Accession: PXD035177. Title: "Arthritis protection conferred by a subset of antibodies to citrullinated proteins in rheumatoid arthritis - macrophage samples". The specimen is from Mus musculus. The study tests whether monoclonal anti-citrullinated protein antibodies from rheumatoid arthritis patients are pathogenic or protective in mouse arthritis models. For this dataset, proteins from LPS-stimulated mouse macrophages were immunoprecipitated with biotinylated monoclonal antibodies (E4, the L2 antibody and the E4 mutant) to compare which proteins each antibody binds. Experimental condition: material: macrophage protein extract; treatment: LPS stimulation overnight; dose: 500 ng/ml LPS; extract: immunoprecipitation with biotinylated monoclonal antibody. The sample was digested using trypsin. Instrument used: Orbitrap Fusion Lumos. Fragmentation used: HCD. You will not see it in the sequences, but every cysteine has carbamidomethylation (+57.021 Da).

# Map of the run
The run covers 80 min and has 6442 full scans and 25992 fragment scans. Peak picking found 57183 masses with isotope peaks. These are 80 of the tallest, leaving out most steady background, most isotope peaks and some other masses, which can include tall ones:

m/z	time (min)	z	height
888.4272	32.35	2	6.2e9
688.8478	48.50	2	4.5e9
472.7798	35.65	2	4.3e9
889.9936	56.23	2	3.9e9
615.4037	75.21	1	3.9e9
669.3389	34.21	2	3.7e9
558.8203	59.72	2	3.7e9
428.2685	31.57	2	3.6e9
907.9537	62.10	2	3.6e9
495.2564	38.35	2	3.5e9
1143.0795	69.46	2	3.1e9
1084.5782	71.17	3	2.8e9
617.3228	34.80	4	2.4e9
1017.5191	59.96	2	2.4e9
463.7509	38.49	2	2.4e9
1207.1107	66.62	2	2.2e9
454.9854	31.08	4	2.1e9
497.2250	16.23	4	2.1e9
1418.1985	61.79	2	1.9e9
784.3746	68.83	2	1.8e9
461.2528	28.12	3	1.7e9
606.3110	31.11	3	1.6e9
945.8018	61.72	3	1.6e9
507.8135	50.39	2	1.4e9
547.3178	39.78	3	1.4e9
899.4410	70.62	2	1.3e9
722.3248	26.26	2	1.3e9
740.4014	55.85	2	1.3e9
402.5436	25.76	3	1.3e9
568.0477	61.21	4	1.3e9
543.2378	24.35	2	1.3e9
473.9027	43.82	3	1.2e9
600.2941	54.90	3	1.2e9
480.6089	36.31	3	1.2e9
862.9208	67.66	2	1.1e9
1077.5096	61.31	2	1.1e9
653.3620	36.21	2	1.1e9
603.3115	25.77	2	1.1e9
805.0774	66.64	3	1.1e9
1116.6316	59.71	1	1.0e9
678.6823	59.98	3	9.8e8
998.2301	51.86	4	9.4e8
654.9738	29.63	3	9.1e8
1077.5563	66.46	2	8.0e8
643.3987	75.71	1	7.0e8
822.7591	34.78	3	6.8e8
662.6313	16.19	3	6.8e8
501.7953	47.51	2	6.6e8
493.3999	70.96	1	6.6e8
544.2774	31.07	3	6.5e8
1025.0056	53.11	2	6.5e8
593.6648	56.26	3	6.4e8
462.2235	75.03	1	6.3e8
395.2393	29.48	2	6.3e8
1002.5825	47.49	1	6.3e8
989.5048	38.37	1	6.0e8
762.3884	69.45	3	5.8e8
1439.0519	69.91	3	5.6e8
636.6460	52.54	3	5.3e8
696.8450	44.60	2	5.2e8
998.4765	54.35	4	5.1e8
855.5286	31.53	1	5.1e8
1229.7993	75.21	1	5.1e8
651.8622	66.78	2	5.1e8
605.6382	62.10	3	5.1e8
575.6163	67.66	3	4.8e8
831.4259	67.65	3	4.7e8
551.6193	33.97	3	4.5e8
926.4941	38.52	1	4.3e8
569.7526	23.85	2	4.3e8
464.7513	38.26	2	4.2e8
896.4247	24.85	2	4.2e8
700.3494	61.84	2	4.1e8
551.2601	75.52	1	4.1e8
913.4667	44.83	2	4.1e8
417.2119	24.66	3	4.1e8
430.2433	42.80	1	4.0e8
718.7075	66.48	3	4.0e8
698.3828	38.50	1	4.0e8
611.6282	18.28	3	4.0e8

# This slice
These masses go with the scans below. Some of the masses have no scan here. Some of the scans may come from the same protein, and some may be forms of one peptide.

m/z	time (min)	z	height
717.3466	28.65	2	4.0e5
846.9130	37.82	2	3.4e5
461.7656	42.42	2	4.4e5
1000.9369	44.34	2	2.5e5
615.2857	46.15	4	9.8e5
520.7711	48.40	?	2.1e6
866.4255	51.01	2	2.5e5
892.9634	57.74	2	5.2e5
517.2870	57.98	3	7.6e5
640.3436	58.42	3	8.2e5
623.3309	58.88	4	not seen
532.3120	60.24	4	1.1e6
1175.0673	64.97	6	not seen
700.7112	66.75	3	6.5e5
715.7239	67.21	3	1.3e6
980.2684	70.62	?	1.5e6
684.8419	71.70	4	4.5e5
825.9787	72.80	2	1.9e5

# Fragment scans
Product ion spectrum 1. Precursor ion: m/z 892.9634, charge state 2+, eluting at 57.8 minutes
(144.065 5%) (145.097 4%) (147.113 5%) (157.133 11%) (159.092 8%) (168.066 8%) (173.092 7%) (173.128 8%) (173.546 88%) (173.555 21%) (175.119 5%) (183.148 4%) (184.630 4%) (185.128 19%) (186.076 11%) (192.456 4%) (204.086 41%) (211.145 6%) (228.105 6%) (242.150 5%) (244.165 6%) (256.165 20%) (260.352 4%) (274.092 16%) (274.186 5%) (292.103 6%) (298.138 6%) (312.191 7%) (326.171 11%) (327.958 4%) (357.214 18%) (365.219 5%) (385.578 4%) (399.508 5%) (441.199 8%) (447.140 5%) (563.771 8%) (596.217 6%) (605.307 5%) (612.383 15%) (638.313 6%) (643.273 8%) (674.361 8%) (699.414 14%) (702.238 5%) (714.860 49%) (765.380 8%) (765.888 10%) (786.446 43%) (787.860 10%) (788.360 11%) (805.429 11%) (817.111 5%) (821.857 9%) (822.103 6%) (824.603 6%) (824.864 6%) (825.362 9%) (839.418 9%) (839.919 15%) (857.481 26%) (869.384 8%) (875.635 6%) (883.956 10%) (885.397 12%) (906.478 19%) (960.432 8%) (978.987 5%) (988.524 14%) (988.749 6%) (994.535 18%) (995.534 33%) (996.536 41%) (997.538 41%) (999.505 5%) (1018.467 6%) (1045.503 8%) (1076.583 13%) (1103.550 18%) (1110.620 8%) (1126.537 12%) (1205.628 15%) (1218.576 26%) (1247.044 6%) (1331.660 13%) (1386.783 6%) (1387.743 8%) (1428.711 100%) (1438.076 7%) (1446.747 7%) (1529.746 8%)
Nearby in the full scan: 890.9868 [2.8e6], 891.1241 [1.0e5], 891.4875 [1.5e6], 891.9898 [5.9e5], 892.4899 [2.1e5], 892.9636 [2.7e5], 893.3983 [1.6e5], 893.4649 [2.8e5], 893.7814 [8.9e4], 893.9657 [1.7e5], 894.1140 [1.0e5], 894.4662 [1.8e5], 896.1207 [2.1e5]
Shortlist:
1) ALATPLDDMASSPIQVR (0.99)
Protein: 3'-5' exoribonuclease HELZ2 (Helz2, E9QAM5)
Annotation:
157.133  a(2)
175.119  y(1)
185.128  b(2)
256.165  b(3)
274.186  y(2)
312.191  int TPL
326.171  int PLD
357.214  b(4)
441.199  int PLDD
612.383  y(5)
643.273  int PLDDMA
699.414  y(6)
714.860  y(13)^2+
765.380  y(14)^2+
765.888  y(14)^2+ M+1
786.446  y(7)
857.481  y(8)
883.956  precursor-18^2+
988.524  y(9)
1103.550  y(10)
1218.576  y(11)
1331.660  y(12)
1428.711  y(13)

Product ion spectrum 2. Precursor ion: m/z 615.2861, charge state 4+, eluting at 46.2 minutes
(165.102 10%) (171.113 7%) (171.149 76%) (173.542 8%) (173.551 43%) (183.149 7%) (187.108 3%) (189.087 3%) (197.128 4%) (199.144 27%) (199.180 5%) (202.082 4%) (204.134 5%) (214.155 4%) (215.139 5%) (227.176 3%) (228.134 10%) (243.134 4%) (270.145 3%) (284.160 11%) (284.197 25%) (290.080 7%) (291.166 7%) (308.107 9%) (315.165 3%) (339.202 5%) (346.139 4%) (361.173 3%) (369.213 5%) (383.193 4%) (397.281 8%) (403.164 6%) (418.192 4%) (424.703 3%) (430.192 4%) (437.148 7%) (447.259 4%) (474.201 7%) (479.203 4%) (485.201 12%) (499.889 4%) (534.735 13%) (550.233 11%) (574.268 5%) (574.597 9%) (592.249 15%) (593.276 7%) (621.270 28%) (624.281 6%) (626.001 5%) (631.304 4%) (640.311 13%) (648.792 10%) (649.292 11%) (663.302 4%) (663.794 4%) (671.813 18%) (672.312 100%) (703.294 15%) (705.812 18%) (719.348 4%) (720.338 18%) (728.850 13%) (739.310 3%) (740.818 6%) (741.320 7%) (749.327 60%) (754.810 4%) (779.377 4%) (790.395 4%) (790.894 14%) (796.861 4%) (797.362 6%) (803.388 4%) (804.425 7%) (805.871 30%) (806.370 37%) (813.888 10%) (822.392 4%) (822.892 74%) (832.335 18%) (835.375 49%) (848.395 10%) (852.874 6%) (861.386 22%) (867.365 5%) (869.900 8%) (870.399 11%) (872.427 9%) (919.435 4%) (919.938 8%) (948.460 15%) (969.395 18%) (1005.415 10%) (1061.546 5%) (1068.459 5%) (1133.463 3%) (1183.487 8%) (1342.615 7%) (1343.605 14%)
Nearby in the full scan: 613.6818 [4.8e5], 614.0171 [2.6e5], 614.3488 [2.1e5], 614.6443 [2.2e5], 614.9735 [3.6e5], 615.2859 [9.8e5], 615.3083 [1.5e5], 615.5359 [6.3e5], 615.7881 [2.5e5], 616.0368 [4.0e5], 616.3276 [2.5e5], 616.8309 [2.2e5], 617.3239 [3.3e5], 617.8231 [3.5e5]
Shortlist:
1) FCELAVQLSNLDVHESHCGSR (0.99)
Protein: XIAP-associated factor 1 (Xaf1, Q5NBU8)
Annotation:
284.197  int LAV
308.107  b(2)
315.165  int LSN
403.164  int CEL
430.192  int SNLD
437.148  b(3)
474.201  int CELA
479.203  y(4)
485.201  y(8)^2+
499.889  y(13)^3+
534.735  y(9)^2+
550.233  b(4)
592.249  y(10)^2+
593.276  a(5)
621.270  b(5)
648.792  y(11)^2+
649.292  y(11)^2+ M+1
703.294  y(6)
705.812  y(12)^2+
720.338  b(6)
740.818  y(13)-17^2+
741.320  y(13)-17^2+ M+1
749.327  y(13)^2+
796.861  y(14)-18^2+
797.362  y(14)-17^2+
805.871  y(14)^2+
806.370  y(14)^2+ M+1
832.335  y(7)
848.395  b(7)
861.386  y(15)-17^2+
869.900  y(15)^2+
870.399  y(15)^2+ M+1
919.435  y(16)^2+
919.938  y(16)^2+ M+1
969.395  y(8)
1068.459  y(9)
1183.487  y(10)

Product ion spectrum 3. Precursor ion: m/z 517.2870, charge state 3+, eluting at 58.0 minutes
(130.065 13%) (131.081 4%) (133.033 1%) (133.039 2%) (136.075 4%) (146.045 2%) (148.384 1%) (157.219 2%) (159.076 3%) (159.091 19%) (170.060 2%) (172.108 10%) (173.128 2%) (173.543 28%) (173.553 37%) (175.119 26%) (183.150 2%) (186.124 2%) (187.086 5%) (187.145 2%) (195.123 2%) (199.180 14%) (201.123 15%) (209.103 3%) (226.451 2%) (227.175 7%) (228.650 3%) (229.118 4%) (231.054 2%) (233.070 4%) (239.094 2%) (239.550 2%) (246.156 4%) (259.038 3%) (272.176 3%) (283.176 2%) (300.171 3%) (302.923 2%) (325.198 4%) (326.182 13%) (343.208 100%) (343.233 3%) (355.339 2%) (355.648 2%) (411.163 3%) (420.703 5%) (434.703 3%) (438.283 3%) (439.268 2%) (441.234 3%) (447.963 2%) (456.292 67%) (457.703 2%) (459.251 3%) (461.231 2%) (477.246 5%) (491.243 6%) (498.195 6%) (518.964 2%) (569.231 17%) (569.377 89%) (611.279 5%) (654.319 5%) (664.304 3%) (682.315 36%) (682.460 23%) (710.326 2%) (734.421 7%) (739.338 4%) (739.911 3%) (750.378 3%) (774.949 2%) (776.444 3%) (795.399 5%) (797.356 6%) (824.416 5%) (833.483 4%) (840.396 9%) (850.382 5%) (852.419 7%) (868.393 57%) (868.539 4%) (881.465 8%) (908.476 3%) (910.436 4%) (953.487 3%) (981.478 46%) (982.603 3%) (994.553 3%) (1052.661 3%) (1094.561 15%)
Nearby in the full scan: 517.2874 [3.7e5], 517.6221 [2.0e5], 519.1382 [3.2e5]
Shortlist:
1) ASSDHALWLLLPAR (0.99)
Protein: 3'-5' exoribonuclease HELZ2 (Helz2, E9QAM5)
Annotation:
131.081  a(2)
159.076  b(2)
159.091  imm. W
172.108  y(3)^2+
175.119  y(1)
199.180  int LL-28
209.103  int HA
227.175  int LL
228.650  y(4)^2+
246.156  y(2)
272.176  int LW-28
300.171  int LW
325.198  y(3)-18
326.182  y(3)-17
343.208  y(3)
411.163  int SDHA
434.703  b(8)^2+
438.283  y(4)-18
439.268  y(4)-17
456.292  y(4)
491.243  b(9)^2+
498.195  b(5)
569.231  b(6)
569.377  y(5)
654.319  a(7)
664.304  b(7)-18
682.315  b(7)
682.460  y(6)
739.911  y(13)^2+
840.396  a(8)
850.382  b(8)-18
868.393  b(8)
868.539  y(7)
953.487  a(9)
981.478  b(9)
1052.661  y(9)
1094.561  b(10)

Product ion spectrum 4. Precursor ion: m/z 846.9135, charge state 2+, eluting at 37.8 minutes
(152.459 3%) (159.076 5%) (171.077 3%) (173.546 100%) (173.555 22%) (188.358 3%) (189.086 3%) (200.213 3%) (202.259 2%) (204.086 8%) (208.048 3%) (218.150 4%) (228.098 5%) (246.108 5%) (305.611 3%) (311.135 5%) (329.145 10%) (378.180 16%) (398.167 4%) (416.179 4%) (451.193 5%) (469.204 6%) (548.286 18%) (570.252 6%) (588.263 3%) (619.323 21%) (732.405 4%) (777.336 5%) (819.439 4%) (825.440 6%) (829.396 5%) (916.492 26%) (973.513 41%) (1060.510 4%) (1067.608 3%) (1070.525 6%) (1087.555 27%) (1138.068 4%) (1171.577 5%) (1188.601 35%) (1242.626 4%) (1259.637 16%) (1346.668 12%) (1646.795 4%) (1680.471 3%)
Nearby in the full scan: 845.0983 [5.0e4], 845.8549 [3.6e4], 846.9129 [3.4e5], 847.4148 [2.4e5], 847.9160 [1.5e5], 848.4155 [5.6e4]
Shortlist:
1) SASTSATNGPSLAGLCAK (0.99)
Protein: 3'-5' exoribonuclease HELZ2 (Helz2, E9QAM5)
Annotation:
159.076  b(2)
171.077  int ST-18
189.086  int ST
218.150  y(2)
228.098  b(3)-18
246.108  b(3)
329.145  b(4)-18
378.180  y(3)
416.179  b(5)-18
548.286  y(5)
588.263  b(7)-18
619.323  y(6)
732.405  y(7)
777.336  b(9)
819.439  y(8)
916.492  y(9)
973.513  y(10)
1070.525  y(11)-17
1087.555  y(11)
1171.577  y(12)-17
1188.601  y(12)
1259.637  y(13)
1346.668  y(14)

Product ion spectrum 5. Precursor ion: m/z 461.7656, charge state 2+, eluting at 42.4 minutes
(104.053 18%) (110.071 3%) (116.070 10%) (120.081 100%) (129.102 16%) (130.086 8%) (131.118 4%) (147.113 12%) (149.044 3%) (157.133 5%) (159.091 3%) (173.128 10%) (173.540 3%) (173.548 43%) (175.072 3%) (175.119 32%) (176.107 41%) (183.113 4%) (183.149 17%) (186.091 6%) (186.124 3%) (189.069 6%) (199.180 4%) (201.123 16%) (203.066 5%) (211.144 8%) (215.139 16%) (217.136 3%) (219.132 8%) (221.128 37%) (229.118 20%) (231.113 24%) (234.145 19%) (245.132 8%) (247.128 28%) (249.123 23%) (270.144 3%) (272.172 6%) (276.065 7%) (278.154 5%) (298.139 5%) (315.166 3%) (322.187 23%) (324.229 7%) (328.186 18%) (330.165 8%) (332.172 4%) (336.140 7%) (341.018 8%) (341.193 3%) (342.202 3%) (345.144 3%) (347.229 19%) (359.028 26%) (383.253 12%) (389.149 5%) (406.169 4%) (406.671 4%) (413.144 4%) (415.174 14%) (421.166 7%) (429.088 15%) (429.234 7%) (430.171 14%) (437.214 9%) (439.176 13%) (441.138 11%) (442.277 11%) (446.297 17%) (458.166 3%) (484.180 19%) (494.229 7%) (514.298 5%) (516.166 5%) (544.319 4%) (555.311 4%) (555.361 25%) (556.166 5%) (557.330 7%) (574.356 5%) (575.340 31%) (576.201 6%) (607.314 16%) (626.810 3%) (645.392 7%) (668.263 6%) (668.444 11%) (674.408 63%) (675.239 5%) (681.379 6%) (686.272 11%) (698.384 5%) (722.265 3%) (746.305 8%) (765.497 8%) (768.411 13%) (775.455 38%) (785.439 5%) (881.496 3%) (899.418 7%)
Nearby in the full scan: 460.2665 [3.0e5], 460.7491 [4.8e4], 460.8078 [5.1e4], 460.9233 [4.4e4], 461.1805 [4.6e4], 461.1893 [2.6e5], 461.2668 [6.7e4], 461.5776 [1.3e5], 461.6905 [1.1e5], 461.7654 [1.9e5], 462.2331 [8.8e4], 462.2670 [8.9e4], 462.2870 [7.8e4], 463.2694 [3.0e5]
Shortlist:
1) FTVEVLSK (0.99)
Protein: 3'-5' exoribonuclease HELZ2 (Helz2, E9QAM5)
Annotation:
120.081  imm. F
129.102  y(1)-18
130.086  y(1)-17
147.113  y(1)
215.139  y(4)-17^2+
221.128  a(2)
231.113  b(2)-18
234.145  y(2)
249.123  b(2)
328.186  int VEV
330.165  int TVE
342.202  int EVL
347.229  y(3)
429.234  int TVEV
446.297  y(4)
557.330  y(5)-18
575.340  y(5)
674.408  y(6)
775.455  y(7)

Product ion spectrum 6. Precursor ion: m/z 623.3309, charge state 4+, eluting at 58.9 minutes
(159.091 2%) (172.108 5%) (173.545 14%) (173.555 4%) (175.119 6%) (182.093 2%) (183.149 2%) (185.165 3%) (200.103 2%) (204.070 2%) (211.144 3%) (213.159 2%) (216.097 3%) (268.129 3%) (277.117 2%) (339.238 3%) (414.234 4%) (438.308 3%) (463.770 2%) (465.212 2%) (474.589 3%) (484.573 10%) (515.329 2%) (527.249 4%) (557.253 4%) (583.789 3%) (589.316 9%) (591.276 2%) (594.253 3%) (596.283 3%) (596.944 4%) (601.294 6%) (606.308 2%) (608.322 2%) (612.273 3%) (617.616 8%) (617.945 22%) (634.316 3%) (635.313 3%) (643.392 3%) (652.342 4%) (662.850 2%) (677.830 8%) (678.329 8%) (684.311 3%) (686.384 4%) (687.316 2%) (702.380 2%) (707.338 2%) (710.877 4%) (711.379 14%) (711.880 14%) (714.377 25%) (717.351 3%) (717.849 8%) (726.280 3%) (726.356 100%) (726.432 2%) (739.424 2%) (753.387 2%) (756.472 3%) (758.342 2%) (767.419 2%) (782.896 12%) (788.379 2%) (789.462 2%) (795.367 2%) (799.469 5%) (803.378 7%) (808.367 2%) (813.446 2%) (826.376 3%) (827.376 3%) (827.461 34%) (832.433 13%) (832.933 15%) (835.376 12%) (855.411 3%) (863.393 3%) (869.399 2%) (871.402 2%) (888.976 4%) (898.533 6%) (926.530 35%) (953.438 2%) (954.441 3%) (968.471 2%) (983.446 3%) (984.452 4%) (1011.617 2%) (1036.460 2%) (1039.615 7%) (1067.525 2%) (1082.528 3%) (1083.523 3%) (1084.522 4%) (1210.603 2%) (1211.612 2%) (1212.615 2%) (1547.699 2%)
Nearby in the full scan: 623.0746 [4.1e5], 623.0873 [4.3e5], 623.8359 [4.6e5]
Shortlist:
1) IRDESIIVIPSTLAFMDSGNRR (0.99)
Protein: XIAP-associated factor 1 (Xaf1, Q5NBU8)
Annotation:
175.119  y(1)
183.149  int IP-28
185.165  int IV-28
211.144  int IP
213.159  int IV
414.234  b(7)^2+
463.770  b(8)^2+
484.573  y(13)^3+
527.249  y(9)^2+
583.789  y(10)^2+
589.316  y(5)
601.294  b(5)
634.316  y(11)^2+
677.830  y(12)^2+
678.329  y(12)^2+ M+1
686.384  a(6)
687.316  y(6)-17
714.377  b(6)
717.351  y(13)-18^2+
717.849  y(13)-17^2+
726.356  y(13)^2+
782.896  y(14)^2+
799.469  a(7)
827.461  b(7)
832.433  y(15)^2+
832.933  y(15)^2+ M+1
835.376  y(7)
888.976  y(16)^2+
898.533  a(8)
926.530  b(8)
1011.617  a(9)
1036.460  y(9)-17
1039.615  b(9)
Looks chimeric with: GKEFEFSQLPLKVEFLECSAK/4 at m/z 622.32, with y(4) 465.212, b(5) 591.276, y(5) 594.253, y(6) 707.338, b(8) 953.438, y(8) 983.446

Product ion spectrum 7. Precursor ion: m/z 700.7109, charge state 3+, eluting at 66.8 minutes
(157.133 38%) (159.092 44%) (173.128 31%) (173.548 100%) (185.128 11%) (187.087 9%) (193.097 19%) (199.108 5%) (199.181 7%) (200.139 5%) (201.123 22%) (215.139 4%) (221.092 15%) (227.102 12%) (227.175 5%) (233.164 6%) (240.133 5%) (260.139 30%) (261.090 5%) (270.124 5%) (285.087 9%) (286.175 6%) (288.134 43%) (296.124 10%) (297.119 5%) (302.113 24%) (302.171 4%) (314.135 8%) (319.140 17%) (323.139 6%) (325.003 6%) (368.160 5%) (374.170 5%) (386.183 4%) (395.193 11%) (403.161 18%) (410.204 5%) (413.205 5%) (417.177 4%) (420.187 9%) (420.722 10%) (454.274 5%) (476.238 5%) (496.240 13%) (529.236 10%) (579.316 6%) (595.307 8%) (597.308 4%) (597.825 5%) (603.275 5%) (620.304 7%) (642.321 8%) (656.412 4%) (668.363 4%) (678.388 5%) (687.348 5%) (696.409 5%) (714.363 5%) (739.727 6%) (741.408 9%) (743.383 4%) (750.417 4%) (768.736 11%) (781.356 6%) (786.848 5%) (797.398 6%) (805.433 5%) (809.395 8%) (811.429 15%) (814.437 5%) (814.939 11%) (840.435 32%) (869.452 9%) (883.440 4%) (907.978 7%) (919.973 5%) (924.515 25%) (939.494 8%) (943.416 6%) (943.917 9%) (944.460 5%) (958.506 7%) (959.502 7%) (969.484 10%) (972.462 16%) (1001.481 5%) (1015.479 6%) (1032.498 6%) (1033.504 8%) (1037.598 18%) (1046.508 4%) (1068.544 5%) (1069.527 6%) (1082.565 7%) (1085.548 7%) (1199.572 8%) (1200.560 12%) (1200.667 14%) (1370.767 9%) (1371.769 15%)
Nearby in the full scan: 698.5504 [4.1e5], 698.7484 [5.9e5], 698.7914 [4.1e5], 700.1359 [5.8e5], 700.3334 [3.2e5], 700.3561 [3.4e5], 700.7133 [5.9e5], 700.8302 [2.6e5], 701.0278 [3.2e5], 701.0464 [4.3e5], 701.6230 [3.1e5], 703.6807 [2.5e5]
Shortlist:
1) AITWEQGLYILDLEHGLK at M+1 (0.99)
Protein: 3'-5' exoribonuclease HELZ2 (Helz2, E9QAM5)
Annotation:
157.133  a(2)
159.092  imm. W
185.128  b(2)
286.175  b(3)
417.177  int TWE
454.274  y(4)
678.388  y(6)-18
696.409  y(6)
741.408  y(13)-17^2+
805.433  y(14)-18^2+
811.429  y(7)
814.437  y(14)^2+
814.939  y(14)^2+ M+1
883.440  b(15)-17^2+
924.515  y(8)
1037.598  y(9)
1200.667  y(10)
1370.767  y(12)
1371.769  y(12) M+1

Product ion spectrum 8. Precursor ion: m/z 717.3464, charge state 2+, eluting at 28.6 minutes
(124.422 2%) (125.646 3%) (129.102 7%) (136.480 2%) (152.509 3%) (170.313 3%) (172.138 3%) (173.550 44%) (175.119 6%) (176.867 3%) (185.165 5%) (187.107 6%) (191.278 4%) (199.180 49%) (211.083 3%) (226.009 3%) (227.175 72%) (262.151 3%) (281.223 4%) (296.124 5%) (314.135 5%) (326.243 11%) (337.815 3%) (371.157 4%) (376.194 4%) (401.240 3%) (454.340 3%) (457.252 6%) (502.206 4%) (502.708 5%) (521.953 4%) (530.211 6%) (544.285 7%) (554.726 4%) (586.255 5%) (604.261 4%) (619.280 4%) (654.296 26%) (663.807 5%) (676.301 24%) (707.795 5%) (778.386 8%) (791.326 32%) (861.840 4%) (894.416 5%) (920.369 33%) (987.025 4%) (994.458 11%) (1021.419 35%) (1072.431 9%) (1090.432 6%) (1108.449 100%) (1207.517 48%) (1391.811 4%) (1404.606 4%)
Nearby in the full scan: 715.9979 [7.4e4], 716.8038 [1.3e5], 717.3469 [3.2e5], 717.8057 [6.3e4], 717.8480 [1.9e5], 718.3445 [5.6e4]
Shortlist:
1) LLVSTEDGNENSR (0.99)
Protein: 3'-5' exoribonuclease HELZ2 (Helz2, E9QAM5)
Annotation:
175.119  y(1)
187.107  int VS
199.180  a(2)
227.175  b(2)
262.151  y(2)
326.243  b(3)
376.194  y(3)
401.240  int LVST
502.206  y(9)-18^2+
502.708  y(9)-18^2+ M+1
554.726  y(10)^2+
604.261  y(11)^2+
619.280  y(5)
676.301  y(6)
791.326  y(7)
920.369  y(8)
1021.419  y(9)
1090.432  y(10)-18
1108.449  y(10)
1207.517  y(11)

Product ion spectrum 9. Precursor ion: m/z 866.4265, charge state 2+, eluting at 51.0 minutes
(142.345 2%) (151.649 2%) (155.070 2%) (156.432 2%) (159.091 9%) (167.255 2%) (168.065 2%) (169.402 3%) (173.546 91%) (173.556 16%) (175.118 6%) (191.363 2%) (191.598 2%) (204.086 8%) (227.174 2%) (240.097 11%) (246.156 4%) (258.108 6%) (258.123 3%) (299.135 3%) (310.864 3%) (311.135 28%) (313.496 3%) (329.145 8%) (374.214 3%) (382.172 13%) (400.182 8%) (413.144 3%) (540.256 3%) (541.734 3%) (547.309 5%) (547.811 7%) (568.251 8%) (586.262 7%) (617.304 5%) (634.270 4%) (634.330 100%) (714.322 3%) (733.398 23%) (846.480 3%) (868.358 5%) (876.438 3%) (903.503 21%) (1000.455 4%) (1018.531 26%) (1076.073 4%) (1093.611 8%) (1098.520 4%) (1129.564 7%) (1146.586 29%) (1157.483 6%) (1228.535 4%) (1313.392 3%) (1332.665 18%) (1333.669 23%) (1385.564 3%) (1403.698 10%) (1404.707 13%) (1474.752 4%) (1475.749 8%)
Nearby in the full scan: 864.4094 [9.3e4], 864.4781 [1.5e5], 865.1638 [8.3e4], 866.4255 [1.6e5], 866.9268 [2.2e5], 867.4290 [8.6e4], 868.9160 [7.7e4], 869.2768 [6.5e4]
Shortlist:
1) EQAAWQDGLVPYQAR (0.99)
Protein: 3'-5' exoribonuclease HELZ2 (Helz2, E9QAM5)
Annotation:
159.091  imm. W
175.118  y(1)
240.097  b(2)-18
246.156  y(2)
258.108  b(2)
258.123  int AW
311.135  b(3)-18
329.145  b(3)
374.214  y(3)
382.172  b(4)-18
400.182  b(4)
568.251  b(5)-18
586.262  b(5)
617.304  y(5)-17
634.330  y(5)
714.322  b(6)
733.398  y(6)
846.480  y(7)
868.358  b(8)-18
903.503  y(8)
1018.531  y(9)
1098.520  b(10)
1129.564  y(10)-17
1146.586  y(10)
1332.665  y(11)
1333.669  y(11) M+1
1403.698  y(12)
1404.707  y(12) M+1
1474.752  y(13)

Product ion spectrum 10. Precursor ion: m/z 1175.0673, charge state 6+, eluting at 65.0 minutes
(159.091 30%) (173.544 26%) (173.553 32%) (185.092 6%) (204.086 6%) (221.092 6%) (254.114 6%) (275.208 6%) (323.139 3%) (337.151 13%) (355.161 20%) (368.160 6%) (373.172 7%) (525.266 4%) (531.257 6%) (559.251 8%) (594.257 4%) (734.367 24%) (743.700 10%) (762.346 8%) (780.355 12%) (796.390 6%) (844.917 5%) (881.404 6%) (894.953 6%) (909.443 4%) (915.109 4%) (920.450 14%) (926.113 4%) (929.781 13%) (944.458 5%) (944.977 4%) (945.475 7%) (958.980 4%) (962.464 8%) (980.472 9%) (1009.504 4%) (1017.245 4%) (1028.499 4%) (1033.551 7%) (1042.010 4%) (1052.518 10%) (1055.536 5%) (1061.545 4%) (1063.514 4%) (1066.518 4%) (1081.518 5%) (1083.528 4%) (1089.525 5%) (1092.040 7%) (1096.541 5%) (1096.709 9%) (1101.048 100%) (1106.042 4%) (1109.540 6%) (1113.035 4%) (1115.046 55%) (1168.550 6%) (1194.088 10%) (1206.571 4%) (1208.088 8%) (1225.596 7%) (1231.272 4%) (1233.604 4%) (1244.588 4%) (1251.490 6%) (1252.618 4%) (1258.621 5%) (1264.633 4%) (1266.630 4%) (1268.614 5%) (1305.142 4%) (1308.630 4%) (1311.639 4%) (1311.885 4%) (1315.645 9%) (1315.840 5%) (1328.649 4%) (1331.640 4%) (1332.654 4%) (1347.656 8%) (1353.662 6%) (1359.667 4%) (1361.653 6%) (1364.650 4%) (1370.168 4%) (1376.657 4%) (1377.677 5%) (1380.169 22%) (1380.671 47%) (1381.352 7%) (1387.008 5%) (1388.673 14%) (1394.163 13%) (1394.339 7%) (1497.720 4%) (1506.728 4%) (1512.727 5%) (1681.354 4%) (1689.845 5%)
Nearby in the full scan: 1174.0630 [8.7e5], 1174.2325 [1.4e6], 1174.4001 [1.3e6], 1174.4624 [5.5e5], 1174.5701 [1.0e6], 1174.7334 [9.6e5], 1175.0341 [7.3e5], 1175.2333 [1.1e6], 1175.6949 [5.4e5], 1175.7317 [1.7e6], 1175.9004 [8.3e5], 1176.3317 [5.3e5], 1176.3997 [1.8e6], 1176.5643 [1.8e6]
Shortlist: unidentified

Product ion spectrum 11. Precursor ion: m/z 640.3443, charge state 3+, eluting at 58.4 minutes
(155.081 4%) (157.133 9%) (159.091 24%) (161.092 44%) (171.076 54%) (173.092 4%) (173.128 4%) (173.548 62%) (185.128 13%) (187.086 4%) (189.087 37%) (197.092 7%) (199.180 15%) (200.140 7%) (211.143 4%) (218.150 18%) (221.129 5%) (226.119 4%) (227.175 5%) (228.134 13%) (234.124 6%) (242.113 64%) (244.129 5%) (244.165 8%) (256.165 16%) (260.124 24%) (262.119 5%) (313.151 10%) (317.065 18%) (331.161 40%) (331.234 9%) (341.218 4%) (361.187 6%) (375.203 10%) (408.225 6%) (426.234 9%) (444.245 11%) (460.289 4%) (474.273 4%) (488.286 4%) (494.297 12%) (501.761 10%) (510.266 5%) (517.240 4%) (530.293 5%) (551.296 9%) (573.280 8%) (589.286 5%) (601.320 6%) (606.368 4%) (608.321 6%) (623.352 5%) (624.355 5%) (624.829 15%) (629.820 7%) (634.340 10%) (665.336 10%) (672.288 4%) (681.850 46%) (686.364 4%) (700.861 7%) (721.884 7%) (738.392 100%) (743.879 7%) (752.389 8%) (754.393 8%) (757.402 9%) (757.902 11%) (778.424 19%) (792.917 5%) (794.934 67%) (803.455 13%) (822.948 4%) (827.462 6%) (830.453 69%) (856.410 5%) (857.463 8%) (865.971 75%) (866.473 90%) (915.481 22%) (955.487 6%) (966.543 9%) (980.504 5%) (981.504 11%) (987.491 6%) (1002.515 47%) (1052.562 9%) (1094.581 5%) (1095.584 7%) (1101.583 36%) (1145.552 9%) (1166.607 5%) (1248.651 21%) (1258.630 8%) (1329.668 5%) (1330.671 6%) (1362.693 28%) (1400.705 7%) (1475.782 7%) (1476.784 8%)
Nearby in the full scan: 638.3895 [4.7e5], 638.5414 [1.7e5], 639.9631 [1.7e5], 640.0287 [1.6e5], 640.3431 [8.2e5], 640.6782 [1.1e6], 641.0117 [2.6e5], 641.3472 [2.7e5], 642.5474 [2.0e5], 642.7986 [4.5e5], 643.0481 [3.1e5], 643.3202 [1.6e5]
Shortlist:
1) STAAIINFVSHHFYLAK (0.99)
Protein: 3'-5' exoribonuclease HELZ2 (Helz2, E9QAM5)
Annotation:
155.081  int TA-18
161.092  a(2)
171.076  b(2)-18
173.092  int TA
189.087  b(2)
199.180  int II-28
200.140  y(2)-18
218.150  y(2)
226.119  int TAA-18
227.175  int II
228.134  int IN
234.124  int NF-28
242.113  b(3)-18
244.129  int TAA
256.165  int AAI
260.124  b(3)
262.119  int NF
313.151  b(4)-18
331.161  b(4)
331.234  y(3)
341.218  int IIN
361.187  int NFV
375.203  int INF
426.234  b(5)-18
444.245  b(5)
474.273  int INFV
488.286  int IINF
494.297  y(4)
501.761  y(8)^2+
551.296  y(9)^2+
624.829  y(10)^2+
634.340  precursor-18^3+
681.850  y(11)^2+
738.392  y(12)^2+
778.424  y(6)
794.934  y(13)^2+
830.453  y(14)^2+
857.463  y(15)-17^2+
865.971  y(15)^2+
866.473  y(15)^2+ M+1
915.481  y(7)
1002.515  y(8)
1101.583  y(9)
1248.651  y(10)
1362.693  y(11)
1475.782  y(12)
1476.784  y(12) M+1
Looks chimeric with: LALDIEIATYR/2 at m/z 639.36, with b(2) 185.128, y(4) 510.266, y(5) 623.352, y(6) 752.389, y(8) 980.504

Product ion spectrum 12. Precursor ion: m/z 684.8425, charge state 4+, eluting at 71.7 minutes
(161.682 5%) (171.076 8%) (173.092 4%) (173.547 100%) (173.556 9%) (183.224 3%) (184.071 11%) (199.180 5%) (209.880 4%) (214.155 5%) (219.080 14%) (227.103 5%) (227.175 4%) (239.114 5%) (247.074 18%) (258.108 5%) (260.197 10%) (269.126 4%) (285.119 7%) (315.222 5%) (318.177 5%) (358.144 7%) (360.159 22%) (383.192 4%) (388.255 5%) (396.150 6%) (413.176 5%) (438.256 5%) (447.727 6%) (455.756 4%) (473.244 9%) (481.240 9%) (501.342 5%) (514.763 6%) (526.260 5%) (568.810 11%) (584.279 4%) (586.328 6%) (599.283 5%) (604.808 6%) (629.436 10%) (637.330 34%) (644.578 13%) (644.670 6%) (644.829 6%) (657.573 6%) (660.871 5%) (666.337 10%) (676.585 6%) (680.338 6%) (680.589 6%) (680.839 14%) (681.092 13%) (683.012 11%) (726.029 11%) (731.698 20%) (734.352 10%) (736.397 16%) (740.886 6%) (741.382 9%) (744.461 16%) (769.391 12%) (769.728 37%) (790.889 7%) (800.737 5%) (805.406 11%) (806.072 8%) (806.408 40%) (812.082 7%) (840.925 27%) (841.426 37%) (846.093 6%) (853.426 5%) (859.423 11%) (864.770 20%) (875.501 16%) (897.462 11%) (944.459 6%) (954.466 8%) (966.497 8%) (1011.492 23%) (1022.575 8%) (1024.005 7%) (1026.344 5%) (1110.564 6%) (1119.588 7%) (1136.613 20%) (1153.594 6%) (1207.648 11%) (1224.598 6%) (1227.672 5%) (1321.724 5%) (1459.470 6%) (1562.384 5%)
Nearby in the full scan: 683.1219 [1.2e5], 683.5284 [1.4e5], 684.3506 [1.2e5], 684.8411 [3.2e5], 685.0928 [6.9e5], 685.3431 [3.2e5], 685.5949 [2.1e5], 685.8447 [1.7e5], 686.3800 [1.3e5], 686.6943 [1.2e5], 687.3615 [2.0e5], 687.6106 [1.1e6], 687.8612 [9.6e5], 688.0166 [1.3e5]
Shortlist:
1) GSGTQLFDHIAECLANFMDKLQIK (0.99)
Protein: Hexokinase-2 (Hk2, O08528)
Annotation:
184.071  b(3)-18
260.197  y(2)
285.119  b(4)-18
315.222  y(5)^2+
388.255  y(3)
413.176  b(5)-18
438.256  y(7)^2+
501.342  y(4)
526.260  b(6)-18
568.810  y(9)^2+
629.436  y(5)
660.871  y(11)^2+
680.338  precursor-18^4+
680.589  precursor-17^4+
680.839  precursor-17^4+ M+1
681.092  precursor-17^4+ M+2
731.698  y(18)^3+
740.886  y(12)^2+
741.382  y(12)^2+ M+1
744.461  y(6)
769.391  y(19)^3+
805.406  y(13)^2+
812.082  y(20)^3+
840.925  y(14)^2+
841.426  y(14)^2+ M+1
864.770  y(22)^3+
875.501  y(7)
897.462  y(15)^2+
1022.575  y(8)
1119.588  y(9)-17
1136.613  y(9)
1153.594  y(19)^2+
1207.648  y(10)
Looks chimeric with: DMIILPEMVGSMVGVYNGK/3 at m/z 685.01, with b(2) 247.074, y(3) 318.177, b(3) 360.159, b(4) 473.244, y(4) 481.240, b(5) 586.328, y(6) 637.330, y(7) 736.397, y(9) 954.466, y(10) 1011.492, y(11) 1110.564

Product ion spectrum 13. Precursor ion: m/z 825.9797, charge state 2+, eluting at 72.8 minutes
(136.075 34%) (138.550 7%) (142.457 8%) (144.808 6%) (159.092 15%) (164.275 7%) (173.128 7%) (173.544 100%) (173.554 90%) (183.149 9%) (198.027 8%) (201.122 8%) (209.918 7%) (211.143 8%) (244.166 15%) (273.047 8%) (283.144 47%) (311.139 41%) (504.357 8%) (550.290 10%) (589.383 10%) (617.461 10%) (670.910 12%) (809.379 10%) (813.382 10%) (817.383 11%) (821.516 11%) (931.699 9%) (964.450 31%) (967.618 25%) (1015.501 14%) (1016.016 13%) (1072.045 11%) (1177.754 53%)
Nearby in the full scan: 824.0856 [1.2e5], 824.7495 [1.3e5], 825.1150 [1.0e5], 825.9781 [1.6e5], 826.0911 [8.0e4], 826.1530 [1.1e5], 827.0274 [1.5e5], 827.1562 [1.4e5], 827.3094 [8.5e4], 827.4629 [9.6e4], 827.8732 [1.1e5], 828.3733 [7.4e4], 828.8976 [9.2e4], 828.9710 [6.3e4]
Shortlist:
1) FYYPLGIVLEVLPK (0.90)
Protein: 3'-5' exoribonuclease HELZ2 (Helz2, E9QAM5)
Annotation:
136.075  imm. Y
244.166  y(2)
283.144  a(2)
311.139  b(2)
589.383  y(11)^2+
670.910  y(12)^2+
967.618  y(9)
1177.754  y(11)

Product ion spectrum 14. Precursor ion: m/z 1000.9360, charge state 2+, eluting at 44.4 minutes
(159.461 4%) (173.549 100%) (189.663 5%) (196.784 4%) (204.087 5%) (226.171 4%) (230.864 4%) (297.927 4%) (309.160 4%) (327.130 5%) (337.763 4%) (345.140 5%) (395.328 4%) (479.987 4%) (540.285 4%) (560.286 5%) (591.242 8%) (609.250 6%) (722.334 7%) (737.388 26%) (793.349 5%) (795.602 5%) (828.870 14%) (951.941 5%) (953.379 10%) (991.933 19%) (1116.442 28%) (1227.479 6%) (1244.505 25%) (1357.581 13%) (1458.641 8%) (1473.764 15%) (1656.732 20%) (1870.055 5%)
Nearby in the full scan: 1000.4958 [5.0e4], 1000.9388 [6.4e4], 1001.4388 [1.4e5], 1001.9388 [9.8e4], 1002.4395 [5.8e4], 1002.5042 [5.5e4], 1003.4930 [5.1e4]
Shortlist:
1) QTDPTTLQYCCLTEDR (0.90)
Protein: 3'-5' exoribonuclease HELZ2 (Helz2, E9QAM5)
Annotation:
327.130  b(3)-18
345.140  b(3)
793.349  y(6)
828.870  y(13)^2+
953.379  y(7)
991.933  precursor-18^2+
1116.442  y(8)
1227.479  y(9)-17
1244.505  y(9)
1357.581  y(10)
1458.641  y(11)
1656.732  y(13)

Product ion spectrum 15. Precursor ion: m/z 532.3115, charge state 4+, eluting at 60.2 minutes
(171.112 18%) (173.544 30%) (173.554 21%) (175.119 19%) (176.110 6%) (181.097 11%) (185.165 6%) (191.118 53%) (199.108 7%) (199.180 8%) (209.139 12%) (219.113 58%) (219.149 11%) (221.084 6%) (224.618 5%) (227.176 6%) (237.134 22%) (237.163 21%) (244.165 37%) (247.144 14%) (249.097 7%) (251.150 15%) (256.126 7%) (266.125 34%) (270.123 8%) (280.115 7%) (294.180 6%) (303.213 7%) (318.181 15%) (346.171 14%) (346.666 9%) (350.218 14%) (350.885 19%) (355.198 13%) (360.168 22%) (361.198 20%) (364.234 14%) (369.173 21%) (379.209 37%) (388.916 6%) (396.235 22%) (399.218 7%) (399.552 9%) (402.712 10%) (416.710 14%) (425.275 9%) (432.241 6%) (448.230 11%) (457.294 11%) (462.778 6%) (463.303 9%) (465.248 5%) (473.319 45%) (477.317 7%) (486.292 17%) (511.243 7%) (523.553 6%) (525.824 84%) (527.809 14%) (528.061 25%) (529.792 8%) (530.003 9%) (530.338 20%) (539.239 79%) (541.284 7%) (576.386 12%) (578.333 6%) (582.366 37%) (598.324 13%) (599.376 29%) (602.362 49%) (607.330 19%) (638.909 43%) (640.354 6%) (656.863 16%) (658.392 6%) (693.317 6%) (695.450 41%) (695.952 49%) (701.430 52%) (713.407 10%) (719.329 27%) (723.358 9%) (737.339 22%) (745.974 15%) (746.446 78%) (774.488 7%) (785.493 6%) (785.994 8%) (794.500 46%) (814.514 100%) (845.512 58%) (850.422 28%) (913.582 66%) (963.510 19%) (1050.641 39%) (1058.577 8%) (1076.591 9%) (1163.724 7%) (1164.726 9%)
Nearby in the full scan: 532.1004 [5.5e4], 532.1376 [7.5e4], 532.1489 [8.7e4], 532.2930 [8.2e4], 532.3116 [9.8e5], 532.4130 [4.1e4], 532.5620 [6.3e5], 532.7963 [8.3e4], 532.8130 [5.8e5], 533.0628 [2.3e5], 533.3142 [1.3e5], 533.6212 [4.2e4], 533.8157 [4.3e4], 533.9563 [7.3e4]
Shortlist:
1) HQICPTLLIHVIVEGLKR (0.99)
Protein: 3'-5' exoribonuclease HELZ2 (Helz2, E9QAM5)
Annotation:
171.112  int GL
175.119  y(1)
181.097  int PT-18
199.108  int PT
199.180  int LL-28
209.139  int HV-28
227.176  int LL
237.134  int HV
237.163  y(4)^2+
249.097  b(2)-17
251.150  int IH
266.125  b(2)
270.123  b(4)^2+
303.213  y(2)
350.218  int IHV
350.885  y(9)^3+
360.168  b(6)-18^2+
361.198  b(3)-18
364.234  int LIH
369.173  b(6)^2+
379.209  b(3)
416.710  b(7)-18^2+
425.275  int PTLL
457.294  y(8)^2+
463.303  int LIHV
473.319  y(4)
477.317  int LLIH
511.243  a(4)
525.824  y(9)^2+
527.809  precursor-18^4+
528.061  precursor-17^4+
529.792  b(9)-18^2+
530.003  y(14)^3+
539.239  b(4)
582.366  y(10)^2+
598.324  b(10)-18^2+
602.362  y(5)
607.330  b(10)^2+
638.909  y(11)^2+
656.863  b(11)^2+
695.450  y(12)^2+
695.952  y(12)^2+ M+1
701.430  y(6)
713.407  b(12)^2+
719.329  b(6)-18
737.339  b(6)
745.974  y(13)^2+
785.493  y(14)-18^2+
785.994  y(14)-17^2+
794.500  y(14)^2+
814.514  y(7)
850.422  b(7)
913.582  y(8)
963.510  b(8)
1050.641  y(9)
1058.577  b(9)-18
1076.591  b(9)
1163.724  y(10)
1164.726  y(10) M+1

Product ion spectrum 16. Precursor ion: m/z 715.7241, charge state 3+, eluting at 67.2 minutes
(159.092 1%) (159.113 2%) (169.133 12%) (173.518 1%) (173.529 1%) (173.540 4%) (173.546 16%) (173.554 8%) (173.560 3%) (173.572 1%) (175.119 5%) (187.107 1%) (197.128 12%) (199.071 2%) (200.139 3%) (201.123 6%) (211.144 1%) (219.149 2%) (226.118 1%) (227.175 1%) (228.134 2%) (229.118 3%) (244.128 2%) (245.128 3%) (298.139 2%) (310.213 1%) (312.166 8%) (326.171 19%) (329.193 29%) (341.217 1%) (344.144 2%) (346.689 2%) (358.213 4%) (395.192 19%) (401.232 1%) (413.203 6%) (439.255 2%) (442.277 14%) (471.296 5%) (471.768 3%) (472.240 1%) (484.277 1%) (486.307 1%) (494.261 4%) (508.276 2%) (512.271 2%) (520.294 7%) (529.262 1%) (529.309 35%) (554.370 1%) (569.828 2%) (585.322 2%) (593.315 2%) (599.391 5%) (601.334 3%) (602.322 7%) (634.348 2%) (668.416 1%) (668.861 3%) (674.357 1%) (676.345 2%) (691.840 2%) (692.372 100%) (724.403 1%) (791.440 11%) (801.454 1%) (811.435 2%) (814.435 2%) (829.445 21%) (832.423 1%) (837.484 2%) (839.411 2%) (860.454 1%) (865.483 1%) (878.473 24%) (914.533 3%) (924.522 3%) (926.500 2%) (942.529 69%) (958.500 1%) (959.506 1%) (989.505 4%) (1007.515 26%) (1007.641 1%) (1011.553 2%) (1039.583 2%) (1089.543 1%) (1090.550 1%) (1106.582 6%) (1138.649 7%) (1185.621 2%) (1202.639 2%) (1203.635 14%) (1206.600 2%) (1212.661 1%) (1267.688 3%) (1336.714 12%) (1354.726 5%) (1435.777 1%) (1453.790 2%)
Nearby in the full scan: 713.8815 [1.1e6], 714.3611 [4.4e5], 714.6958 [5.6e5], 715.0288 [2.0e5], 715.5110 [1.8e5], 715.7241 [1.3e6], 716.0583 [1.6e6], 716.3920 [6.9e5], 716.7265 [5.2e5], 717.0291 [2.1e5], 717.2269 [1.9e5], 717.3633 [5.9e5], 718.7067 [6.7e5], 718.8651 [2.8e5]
Shortlist:
1) DLDKPFLLPVESVYSIPGR (0.99)
Protein: Elongation factor Tu, mitochondrial (Tufm, Q8BFR5)
Annotation:
159.113  int SV-28
169.133  int PV-28
175.119  y(1)
187.107  int SV
197.128  int PV
201.123  a(2)
211.144  int LP
227.175  int LL
229.118  b(2)
244.128  int DK
245.128  int PF
310.213  int LPV
312.166  y(3)-17
326.171  int PVE
329.193  y(3)
344.144  b(3)
346.689  y(6)^2+
358.213  int PFL
413.203  int PVES
439.255  int LPVE
442.277  y(4)
471.296  int PFLL
471.768  b(8)^2+
472.240  b(4)
486.307  int KPFL
512.271  int PVESV
520.294  b(9)^2+
529.309  y(5)
569.828  b(10)^2+
593.315  y(11)-18^2+
602.322  y(11)^2+
634.348  b(11)^2+
668.861  b(12)-18^2+
674.357  y(6)-18
692.372  y(6)
791.440  y(7)
801.454  a(7)
811.435  b(7)-18
829.445  b(7)
860.454  y(8)-18
878.473  y(8)
914.533  a(8)
924.522  b(8)-18
942.529  b(8)
989.505  y(9)-18
1007.515  y(9)
1039.583  b(9)
1106.582  y(10)
1138.649  b(10)
1185.621  y(11)-18
1203.635  y(11)
1267.688  b(11)
1336.714  b(12)-18
1354.726  b(12)
1435.777  b(13)-18
1453.790  b(13)

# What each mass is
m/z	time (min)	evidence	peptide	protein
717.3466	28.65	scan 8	LLVSTEDGNENSR	Helz2
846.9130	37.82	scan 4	SASTSATNGPSLAGLCAK	Helz2
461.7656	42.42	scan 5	FTVEVLSK	Helz2
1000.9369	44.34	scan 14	QTDPTTLQYCCLTEDR	Helz2
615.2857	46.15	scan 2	FCELAVQLSNLDVHESHCGSR	Xaf1
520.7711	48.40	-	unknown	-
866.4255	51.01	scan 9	EQAAWQDGLVPYQAR	Helz2
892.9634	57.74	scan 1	ALATPLDDMASSPIQVR	Helz2
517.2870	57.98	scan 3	ASSDHALWLLLPAR	Helz2
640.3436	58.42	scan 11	STAAIINFVSHHFYLAK	Helz2
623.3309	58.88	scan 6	IRDESIIVIPSTLAFMDSGNRR	Xaf1
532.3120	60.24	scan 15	HQICPTLLIHVIVEGLKR	Helz2
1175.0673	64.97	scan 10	unknown	-
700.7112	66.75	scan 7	AITWEQGLYILDLEHGLK at M+1	Helz2
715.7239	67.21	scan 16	DLDKPFLLPVESVYSIPGR	Tufm
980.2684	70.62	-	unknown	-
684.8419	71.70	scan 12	GSGTQLFDHIAECLANFMDKLQIK	Hk2
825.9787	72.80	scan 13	FYYPLGIVLEVLPK	Helz2

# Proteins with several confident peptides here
- Scans 1, 3, 4, 5, 7, 8, 9, 11, 13, 14 and 15: 11 peptides of 3'-5' exoribonuclease HELZ2 (Helz2, E9QAM5). These scans cover residues 10-27, 187-204, 373-387, 685-698, 858-873, 991-1007, 1372-1388, 1509-1540, 2326-2333 and 2777-2789 of its 2947 residues.
- Scans 2 and 6: 2 peptides of XIAP-associated factor 1 (Xaf1, Q5NBU8). These scans cover residues 69-89 and 163-184 of its 273 residues.